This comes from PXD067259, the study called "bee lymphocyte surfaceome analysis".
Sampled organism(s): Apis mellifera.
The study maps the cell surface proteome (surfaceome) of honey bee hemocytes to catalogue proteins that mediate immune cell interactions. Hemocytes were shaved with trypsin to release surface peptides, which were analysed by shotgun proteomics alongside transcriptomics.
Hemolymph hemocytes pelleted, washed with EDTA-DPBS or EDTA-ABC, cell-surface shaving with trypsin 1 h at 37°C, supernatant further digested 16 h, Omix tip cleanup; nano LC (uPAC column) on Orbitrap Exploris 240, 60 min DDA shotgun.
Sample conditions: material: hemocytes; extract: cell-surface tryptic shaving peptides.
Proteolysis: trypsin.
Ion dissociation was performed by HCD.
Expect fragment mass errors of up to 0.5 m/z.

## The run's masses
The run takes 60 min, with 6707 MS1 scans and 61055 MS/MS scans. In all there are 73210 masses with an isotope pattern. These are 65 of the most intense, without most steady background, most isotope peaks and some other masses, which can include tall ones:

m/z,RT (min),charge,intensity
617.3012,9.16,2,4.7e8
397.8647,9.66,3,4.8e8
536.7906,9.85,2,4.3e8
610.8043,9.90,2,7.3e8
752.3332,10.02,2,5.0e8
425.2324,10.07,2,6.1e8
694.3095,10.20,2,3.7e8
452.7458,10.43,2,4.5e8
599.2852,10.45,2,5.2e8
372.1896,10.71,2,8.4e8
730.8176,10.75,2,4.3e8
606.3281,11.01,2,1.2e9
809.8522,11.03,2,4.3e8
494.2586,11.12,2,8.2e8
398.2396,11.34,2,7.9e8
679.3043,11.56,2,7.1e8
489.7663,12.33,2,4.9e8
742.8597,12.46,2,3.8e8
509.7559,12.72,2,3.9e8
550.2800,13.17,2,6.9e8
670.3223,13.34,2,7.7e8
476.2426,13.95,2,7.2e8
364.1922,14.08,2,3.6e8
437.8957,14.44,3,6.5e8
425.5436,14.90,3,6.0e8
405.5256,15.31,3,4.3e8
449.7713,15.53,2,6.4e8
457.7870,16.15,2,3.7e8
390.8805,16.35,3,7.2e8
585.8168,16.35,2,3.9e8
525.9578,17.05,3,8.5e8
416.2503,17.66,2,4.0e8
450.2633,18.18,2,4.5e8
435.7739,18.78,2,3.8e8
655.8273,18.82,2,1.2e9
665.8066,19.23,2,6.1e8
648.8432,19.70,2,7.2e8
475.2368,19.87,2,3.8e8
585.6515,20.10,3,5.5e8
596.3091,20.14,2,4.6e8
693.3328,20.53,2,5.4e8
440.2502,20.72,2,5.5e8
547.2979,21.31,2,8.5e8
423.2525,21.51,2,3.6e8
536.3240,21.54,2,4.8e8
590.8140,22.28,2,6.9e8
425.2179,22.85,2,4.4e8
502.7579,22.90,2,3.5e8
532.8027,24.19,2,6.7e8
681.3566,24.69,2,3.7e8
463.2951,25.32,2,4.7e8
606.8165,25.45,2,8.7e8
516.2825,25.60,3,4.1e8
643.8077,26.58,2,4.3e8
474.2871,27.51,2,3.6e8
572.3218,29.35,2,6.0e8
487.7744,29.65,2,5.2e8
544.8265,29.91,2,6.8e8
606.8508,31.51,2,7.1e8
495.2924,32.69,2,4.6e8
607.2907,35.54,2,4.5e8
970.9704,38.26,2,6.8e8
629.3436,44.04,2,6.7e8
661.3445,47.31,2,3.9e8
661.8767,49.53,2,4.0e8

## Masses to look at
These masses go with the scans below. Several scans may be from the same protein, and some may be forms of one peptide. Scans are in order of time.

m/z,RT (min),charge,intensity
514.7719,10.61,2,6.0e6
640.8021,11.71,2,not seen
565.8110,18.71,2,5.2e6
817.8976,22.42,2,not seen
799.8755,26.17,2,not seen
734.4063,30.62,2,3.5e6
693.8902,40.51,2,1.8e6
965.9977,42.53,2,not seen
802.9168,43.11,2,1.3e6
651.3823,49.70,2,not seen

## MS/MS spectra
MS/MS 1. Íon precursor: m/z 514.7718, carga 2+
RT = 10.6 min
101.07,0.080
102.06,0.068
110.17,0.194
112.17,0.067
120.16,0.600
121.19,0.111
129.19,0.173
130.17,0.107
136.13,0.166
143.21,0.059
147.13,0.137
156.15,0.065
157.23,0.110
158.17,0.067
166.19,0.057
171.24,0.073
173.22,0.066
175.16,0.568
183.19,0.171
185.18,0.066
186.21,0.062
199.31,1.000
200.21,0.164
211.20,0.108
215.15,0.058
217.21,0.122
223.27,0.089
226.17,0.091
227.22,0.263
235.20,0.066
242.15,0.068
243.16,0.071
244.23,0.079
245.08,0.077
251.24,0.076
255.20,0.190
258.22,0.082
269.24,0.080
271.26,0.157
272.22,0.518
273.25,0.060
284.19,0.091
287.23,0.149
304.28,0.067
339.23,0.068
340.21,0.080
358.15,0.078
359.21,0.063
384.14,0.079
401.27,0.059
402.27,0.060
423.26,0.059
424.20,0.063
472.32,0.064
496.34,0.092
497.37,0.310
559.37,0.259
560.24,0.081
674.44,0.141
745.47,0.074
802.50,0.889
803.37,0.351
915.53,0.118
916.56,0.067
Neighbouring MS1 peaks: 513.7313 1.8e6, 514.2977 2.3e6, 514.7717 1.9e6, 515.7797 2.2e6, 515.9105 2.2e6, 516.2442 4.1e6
Identified fragments:
157.23  y1-H2O
175.16  y1
199.31  a2
227.22  b2
255.20  y2-NH3
271.26  y5-H2O(2+)
272.22  y2
284.19  b3
401.27  y3
472.32  y4
559.37  y5
560.24  y5 iso1
674.44  y6
745.47  y7
802.50  y8
803.37  y8 iso1
915.53  y9
916.56  y9 iso1
Possible identities:
#1 IIGADSAEPR, very high
From: ATP-binding cassette sub-family F member 1 (LOC413390, A0A7M7R926)

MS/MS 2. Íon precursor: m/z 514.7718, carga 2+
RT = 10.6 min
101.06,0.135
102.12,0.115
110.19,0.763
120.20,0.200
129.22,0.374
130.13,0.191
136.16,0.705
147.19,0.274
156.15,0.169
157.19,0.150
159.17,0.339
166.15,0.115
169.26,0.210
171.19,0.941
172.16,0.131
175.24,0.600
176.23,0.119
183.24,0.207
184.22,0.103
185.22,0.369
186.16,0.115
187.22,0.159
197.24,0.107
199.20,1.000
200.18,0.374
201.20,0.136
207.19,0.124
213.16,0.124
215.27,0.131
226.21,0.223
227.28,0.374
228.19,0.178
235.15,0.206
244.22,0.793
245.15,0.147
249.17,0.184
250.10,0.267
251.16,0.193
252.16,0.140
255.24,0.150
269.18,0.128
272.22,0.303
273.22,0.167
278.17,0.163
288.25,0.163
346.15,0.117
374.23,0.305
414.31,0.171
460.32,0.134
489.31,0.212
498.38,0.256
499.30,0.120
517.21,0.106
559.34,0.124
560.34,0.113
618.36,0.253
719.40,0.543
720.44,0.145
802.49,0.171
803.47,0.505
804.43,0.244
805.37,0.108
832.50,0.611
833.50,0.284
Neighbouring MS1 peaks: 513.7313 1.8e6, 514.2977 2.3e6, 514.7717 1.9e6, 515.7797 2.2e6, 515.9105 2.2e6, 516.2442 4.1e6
Same precursor as scan 1 and at about the same time. Shared peaks include scan 1's b2, y1, y2, y5 and y8.
Identified fragments:
175.24  y1
199.20  a2
227.28  b2
255.24  y2-NH3
272.22  y2
559.34  y5
802.49  y8
Possible identities:
#1 IIGADSAEPR, high
From: ATP-binding cassette sub-family F member 1 (LOC413390, A0A7M7R926)

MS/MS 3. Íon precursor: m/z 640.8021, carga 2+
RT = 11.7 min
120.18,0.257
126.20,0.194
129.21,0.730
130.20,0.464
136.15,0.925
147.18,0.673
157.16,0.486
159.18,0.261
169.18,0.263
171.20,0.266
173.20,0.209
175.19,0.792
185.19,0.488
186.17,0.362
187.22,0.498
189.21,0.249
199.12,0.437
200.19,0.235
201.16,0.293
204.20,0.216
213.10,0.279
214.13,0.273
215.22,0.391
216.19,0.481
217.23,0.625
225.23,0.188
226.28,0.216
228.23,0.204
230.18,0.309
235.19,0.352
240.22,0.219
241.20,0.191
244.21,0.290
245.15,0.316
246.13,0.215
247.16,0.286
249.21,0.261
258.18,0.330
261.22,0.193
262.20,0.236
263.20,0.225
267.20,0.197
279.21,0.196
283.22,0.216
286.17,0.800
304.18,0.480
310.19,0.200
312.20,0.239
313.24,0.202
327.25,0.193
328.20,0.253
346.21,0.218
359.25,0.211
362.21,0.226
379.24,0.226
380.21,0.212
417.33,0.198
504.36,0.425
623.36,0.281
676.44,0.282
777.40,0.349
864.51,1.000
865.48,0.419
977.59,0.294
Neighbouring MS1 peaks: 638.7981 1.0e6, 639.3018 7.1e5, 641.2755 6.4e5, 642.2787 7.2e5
Identified fragments:
147.18  a2
157.16  b2-H2O or y1-H2O
175.19  y1 or b2
286.17  b3-H2O
304.18  b3 or y2
417.33  b4 or y3
504.36  y4 or b5
676.44  y6
777.40  y7 or b8
864.51  y8
865.48  y8 iso1
977.59  y9
Possible identities:
#1 SSEISTGDSLER, very high
From: Cytoplasmic protein NCK1 isoform X1 (551892, A0A7M7GWK4)

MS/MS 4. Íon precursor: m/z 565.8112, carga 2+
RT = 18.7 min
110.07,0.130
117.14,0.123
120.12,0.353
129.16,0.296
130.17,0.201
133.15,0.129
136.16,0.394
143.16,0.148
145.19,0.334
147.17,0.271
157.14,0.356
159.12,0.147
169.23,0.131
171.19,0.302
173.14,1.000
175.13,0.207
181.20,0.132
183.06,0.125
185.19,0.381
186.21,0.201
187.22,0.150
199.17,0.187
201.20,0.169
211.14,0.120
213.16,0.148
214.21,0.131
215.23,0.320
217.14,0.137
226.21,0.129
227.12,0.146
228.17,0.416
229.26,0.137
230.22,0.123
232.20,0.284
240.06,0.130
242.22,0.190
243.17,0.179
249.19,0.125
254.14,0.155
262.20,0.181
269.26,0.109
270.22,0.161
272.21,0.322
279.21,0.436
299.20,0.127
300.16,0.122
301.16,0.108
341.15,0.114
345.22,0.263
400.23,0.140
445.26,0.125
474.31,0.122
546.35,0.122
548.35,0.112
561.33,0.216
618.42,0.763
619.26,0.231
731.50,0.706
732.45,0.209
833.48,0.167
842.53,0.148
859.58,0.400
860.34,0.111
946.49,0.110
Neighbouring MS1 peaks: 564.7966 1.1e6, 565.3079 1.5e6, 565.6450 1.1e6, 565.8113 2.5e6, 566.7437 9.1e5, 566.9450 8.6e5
Identified fragments:
145.19  a2
157.14  y1-H2O
173.14  b2
175.13  y1
232.20  y2
254.14  b3-H2O
272.21  b3
400.23  b4
474.31  y4
561.33  y5
618.42  y6
619.26  y6 iso1
731.50  y7
732.45  y7 iso1
842.53  y8-NH3
859.58  y8
Possible identities:
#1 TAVQIGSIEGR, very high
From: Periodic tryptophan protein 2 homolog (LOC551087, A0A7M7RA02)

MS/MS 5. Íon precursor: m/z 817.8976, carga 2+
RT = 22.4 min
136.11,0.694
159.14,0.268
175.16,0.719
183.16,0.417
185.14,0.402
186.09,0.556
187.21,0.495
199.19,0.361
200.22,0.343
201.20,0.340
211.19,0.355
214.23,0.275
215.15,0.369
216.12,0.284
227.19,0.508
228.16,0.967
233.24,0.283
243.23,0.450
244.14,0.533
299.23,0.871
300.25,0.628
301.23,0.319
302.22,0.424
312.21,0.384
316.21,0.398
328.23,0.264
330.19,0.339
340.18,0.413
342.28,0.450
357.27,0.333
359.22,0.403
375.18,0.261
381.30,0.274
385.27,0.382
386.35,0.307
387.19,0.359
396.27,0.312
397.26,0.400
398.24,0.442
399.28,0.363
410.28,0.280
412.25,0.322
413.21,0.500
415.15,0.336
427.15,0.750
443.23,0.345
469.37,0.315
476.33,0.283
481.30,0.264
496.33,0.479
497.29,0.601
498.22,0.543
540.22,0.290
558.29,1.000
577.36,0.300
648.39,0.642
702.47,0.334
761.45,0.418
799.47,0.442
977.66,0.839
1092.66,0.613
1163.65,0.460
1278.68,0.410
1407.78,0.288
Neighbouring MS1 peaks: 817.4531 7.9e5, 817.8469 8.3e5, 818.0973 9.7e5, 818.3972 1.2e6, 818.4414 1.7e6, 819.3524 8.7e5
Identified fragments:
175.16  y1
228.16  b2
340.18  b3-NH3
357.27  b3
375.18  y3
381.30  y7(2+)
476.33  y4
577.36  y5
648.39  y6
761.45  y7
977.66  y9
1092.66  y10
1163.65  y11
1278.68  y12
1407.78  y13
Possible identities:
#1 LNEDADSEIATTSLR, very high
From: E3 SUMO-protein ligase PIAS3 isoform X1 (551174, A0A7M7R7G6)

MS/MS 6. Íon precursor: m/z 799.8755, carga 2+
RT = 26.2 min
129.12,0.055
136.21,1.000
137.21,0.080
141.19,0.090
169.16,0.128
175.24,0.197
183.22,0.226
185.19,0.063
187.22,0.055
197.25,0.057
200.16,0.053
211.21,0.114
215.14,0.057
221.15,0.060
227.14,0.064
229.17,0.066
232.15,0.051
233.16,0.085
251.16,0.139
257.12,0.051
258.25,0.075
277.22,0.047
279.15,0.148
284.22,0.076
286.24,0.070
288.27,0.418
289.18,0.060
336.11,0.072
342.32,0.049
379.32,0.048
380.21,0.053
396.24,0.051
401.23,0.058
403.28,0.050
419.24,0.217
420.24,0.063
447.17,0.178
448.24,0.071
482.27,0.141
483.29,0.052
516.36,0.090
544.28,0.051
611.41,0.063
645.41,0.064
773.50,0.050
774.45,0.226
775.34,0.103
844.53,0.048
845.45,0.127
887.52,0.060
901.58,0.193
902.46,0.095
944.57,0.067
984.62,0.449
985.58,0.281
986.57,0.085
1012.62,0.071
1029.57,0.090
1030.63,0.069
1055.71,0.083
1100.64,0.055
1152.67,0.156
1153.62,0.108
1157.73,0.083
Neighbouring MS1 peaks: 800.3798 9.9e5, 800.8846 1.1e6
Identified fragments:
175.24  y1
251.16  a2
279.15  b2
288.27  y2
403.28  y3
516.36  y4
645.41  y5
773.50  y6
844.53  y7
901.58  y8
902.46  y8 iso1
1012.62  y9-NH3
1029.57  y9
1030.63  y9 iso1
1100.64  y10
1157.73  y11
Possible identities:
#1 YDYGAQGAQELDLR, very high
From: Cytoplasmic protein NCK1 isoform X1 (551892, A0A7M7GWK4)

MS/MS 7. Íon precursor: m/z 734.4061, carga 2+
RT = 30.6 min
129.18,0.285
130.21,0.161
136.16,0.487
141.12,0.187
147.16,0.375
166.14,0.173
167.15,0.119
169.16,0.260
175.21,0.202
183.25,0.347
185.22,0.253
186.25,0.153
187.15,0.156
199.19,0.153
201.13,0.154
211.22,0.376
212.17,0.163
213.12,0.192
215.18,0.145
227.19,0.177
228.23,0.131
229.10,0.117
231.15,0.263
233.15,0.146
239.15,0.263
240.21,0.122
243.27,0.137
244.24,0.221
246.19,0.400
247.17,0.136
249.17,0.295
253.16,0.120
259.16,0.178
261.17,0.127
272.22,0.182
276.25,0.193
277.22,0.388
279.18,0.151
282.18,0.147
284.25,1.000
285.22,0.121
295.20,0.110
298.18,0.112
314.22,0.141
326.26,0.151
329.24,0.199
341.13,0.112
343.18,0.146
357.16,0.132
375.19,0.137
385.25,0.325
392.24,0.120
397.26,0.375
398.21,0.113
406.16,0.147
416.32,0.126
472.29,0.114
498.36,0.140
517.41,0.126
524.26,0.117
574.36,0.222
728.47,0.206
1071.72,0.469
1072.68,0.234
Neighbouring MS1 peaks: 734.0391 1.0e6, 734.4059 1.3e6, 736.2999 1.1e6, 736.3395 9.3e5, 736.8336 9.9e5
Identified fragments:
129.18  y1-H2O
147.16  y1
183.25  a2
211.22  b2
246.19  y2
282.18  b3
397.26  b4
398.21  b4 iso1
416.32  y4
517.41  y5
574.36  y6
1071.72  y11
1072.68  y11 iso1
Possible identities:
#1 LPADPSEAIGTAVVK, very high
From: Cytoplasmic protein NCK1 isoform X1 (551892, A0A7M7GWK4)

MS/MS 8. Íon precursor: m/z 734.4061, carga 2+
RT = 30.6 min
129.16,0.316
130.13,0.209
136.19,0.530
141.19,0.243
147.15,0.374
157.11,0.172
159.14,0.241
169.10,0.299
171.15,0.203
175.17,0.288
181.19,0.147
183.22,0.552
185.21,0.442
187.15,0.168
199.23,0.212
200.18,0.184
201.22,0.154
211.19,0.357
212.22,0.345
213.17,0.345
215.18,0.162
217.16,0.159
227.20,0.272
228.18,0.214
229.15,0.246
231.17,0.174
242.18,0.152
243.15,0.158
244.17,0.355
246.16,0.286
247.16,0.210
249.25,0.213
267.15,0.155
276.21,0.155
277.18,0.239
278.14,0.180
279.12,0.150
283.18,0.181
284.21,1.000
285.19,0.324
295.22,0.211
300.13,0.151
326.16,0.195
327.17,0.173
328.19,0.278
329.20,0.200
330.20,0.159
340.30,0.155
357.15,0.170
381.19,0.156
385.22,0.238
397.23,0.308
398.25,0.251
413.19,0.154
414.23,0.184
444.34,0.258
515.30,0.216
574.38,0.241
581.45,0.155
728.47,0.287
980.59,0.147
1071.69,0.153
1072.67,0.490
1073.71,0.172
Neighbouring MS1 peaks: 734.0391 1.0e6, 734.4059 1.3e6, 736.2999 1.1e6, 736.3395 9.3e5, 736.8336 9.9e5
Same precursor as scan 7 and at about the same time. The peaks in common include that scan's b2, b4, y1, y2, y6 and y11.
Identified fragments:
129.16  y1-H2O
147.15  y1
183.22  a2
211.19  b2
229.15  y2-NH3
246.16  y2
397.23  b4
444.34  y9(2+)
574.38  y6
581.45  b6
1071.69  y11
Possible identities:
#1 LPADPSEAIGTAVVK, high
From: Cytoplasmic protein NCK1 isoform X1 (551892, A0A7M7GWK4)

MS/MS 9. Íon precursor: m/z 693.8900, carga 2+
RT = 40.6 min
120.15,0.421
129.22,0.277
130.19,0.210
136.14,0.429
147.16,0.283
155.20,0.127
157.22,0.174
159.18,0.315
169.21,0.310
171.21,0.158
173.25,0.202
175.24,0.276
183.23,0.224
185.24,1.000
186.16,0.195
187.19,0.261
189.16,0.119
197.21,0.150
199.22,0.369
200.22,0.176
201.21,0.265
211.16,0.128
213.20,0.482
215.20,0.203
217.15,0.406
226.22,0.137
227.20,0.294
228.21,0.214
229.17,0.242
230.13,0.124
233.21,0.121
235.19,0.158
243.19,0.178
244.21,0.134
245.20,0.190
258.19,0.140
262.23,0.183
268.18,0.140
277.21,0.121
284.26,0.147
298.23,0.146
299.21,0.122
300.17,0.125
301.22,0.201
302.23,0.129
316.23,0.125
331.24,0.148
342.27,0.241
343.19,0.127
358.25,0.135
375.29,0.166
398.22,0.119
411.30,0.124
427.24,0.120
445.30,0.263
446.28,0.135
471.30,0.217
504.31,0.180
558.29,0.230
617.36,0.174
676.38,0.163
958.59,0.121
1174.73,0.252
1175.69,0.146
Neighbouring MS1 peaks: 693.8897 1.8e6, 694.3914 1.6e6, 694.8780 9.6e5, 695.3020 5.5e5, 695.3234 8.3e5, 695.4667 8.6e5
Identified fragments:
129.22  y1-H2O
147.16  y1
185.24  a2
213.20  b2
245.20  y2-NH3
262.23  y2
300.17  b3
358.25  y3-NH3
375.29  y3
411.30  b4-H2O
504.31  y4
617.36  y5
958.59  y8
1174.73  y10
1175.69  y10 iso1
Possible identities:
#1 IVSEIDIIEIDK, very high
From: Periodic tryptophan protein 2 homolog (LOC551087, A0A7M7RA02)

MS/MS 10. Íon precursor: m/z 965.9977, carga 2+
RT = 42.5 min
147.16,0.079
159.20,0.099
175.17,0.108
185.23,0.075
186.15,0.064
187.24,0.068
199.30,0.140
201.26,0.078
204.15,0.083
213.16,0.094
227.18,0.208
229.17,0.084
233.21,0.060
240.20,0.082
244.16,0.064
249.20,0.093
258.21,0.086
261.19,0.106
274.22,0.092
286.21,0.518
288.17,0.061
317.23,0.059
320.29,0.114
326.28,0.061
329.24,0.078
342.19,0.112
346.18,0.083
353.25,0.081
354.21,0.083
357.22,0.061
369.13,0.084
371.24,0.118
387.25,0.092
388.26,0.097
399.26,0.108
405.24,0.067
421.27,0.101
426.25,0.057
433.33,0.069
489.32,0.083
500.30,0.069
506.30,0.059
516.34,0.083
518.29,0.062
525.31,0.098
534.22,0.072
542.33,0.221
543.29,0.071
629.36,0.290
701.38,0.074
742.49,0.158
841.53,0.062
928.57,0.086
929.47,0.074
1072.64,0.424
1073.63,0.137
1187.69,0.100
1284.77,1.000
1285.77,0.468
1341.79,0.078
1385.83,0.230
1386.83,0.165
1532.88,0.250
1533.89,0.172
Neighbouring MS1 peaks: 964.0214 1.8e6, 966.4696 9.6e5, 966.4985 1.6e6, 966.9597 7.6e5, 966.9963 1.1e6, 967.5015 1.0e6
Identified fragments:
175.17  y1
258.21  a3
286.21  b3
329.24  y3-NH3
346.18  y3
371.24  a4
399.26  b4
518.29  a5
525.31  y5-NH3
542.33  y5
543.29  y5 iso1
629.36  y6 or b6-H2O
742.49  y7
928.57  y9
1072.64  y11
1073.63  y11 iso1
1187.69  y12
1284.77  y13
1285.77  y13 iso1
1385.83  y14
1386.83  y14 iso1
1532.88  y15
1533.89  y15 iso1
Possible identities:
#1 GDLIFTPDGSSVISPVGNR, very high
From: Periodic tryptophan protein 2 homolog (LOC551087, A0A7M7RA02)

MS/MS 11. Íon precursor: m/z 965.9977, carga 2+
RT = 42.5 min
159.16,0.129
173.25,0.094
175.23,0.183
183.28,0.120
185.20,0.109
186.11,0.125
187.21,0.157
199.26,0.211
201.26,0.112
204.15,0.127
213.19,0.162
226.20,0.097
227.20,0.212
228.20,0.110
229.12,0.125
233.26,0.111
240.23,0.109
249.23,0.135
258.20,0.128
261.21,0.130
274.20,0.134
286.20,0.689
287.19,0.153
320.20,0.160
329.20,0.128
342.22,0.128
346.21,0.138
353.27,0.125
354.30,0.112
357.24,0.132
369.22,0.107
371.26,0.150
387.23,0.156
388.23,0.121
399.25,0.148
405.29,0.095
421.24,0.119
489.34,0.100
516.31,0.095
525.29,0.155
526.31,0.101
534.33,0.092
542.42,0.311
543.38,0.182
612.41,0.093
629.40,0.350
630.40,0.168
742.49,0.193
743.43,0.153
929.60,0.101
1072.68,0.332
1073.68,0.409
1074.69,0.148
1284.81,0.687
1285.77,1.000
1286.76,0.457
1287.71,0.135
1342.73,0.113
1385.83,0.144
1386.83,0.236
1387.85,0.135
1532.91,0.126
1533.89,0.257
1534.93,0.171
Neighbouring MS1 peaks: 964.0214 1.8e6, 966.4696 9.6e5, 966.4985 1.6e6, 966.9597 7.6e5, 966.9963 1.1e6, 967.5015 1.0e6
The same precursor as scan 10 and at about the same time. The peaks in common include that scan's y1, y3, y5, y7, y11, y13, y14 and y15.
Identified fragments:
173.25  b2
175.23  y1
258.20  a3
286.20  b3
329.20  y3-NH3
346.21  y3
371.26  a4
399.25  b4
525.29  y5-NH3
542.42  y5
612.41  y6-NH3
629.40  y6
630.40  y6 iso1
742.49  y7
1072.68  y11
1284.81  y13
1385.83  y14
1532.91  y15
Possible identities:
#1 GDLIFTPDGSSVISPVGNR, very high
From: Periodic tryptophan protein 2 homolog (LOC551087, A0A7M7RA02)

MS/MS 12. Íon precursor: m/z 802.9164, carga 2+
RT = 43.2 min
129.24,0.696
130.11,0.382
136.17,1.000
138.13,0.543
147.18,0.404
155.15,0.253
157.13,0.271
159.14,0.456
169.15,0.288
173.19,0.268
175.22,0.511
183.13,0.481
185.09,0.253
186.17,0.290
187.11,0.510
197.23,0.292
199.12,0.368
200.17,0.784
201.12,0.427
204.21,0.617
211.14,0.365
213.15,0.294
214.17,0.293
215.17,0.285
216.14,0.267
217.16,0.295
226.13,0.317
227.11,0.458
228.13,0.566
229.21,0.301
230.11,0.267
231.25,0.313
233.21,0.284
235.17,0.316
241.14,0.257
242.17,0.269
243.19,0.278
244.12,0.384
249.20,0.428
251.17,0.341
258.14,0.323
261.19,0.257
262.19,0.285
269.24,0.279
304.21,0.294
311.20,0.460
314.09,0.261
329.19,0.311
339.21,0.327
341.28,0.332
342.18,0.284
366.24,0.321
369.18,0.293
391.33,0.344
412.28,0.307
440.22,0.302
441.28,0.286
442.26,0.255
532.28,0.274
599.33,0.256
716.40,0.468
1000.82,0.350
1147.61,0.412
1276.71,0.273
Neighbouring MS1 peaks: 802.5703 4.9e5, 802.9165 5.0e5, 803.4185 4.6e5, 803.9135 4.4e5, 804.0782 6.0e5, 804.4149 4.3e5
Identified fragments:
157.13  y1-H2O
175.22  y1
200.17  a2
211.14  b2-NH3
228.13  b2
304.21  y2
311.20  b3-H2O
329.19  b3
440.22  b4-H2O
532.28  y4
716.40  y6
1147.61  y10
1276.71  y11
Possible identities:
#1 NLTEFGNLALVEER, very high
From: Periodic tryptophan protein 2 homolog (LOC551087, A0A7M7RA02)

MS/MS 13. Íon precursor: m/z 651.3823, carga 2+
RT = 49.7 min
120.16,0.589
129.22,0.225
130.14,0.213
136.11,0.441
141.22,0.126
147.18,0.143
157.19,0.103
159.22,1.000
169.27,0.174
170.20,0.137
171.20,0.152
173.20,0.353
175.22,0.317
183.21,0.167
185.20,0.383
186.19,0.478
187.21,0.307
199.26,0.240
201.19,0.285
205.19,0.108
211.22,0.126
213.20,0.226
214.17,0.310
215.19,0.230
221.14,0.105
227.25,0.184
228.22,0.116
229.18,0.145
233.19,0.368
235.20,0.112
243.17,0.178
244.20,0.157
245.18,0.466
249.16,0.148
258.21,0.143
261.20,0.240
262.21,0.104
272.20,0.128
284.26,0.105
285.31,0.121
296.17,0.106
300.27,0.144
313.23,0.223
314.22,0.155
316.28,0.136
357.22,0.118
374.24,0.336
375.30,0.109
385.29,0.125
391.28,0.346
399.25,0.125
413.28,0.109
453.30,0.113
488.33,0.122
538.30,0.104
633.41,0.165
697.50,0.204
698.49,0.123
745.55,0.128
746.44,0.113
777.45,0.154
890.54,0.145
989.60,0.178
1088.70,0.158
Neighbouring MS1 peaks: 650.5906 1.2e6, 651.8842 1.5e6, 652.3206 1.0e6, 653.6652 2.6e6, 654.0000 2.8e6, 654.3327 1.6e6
Identified fragments:
120.16  F immonium
157.19  y1-H2O
175.22  y1
186.19  a2
214.17  b2
285.31  a3
296.17  b3-NH3
313.23  b3
777.45  y6
890.54  y7
989.60  y8
1088.70  y9
Possible identities:
#1 NVVVLVEQVFR, very high
From: Uncharacterized protein LOC408493 (408493, A0A7M7R2Q4)

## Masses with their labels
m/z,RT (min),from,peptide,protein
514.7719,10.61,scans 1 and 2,IIGADSAEPR,ATP-binding cassette sub-family F member 1 (A0A7M7R926)
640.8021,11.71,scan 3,SSEISTGDSLER,Cytoplasmic protein NCK1 isoform X1 (A0A7M7GWK4)
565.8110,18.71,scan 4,TAVQIGSIEGR,Periodic tryptophan protein 2 homolog (A0A7M7RA02)
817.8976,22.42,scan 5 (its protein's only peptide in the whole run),LNEDADSEIATTSLR,E3 SUMO-protein ligase PIAS3 isoform X1 (A0A7M7R7G6) (rests on one peptide)
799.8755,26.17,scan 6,YDYGAQGAQELDLR,Cytoplasmic protein NCK1 isoform X1 (A0A7M7GWK4)
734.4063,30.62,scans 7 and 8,LPADPSEAIGTAVVK,Cytoplasmic protein NCK1 isoform X1 (A0A7M7GWK4)
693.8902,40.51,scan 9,IVSEIDIIEIDK,Periodic tryptophan protein 2 homolog (A0A7M7RA02)
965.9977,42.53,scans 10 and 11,GDLIFTPDGSSVISPVGNR,Periodic tryptophan protein 2 homolog (A0A7M7RA02)
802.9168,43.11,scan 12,NLTEFGNLALVEER,Periodic tryptophan protein 2 homolog (A0A7M7RA02)
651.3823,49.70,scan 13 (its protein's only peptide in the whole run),NVVVLVEQVFR,Uncharacterized protein LOC408493 (A0A7M7R2Q4) (rests on one peptide)

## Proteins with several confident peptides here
- Scans 3, 6, 7 and 8: 3 peptides of Cytoplasmic protein NCK1 isoform X1 (551892, A0A7M7GWK4). These scans cover residues 21-34, 109-123 and 262-273 of its 392 residues.
- Scans 4, 9, 10, 11 and 12: 4 peptides of Periodic tryptophan protein 2 homolog (LOC551087, A0A7M7RA02). These scans cover residues 18-36, 599-609, 687-700 and 908-919 of its 932 residues.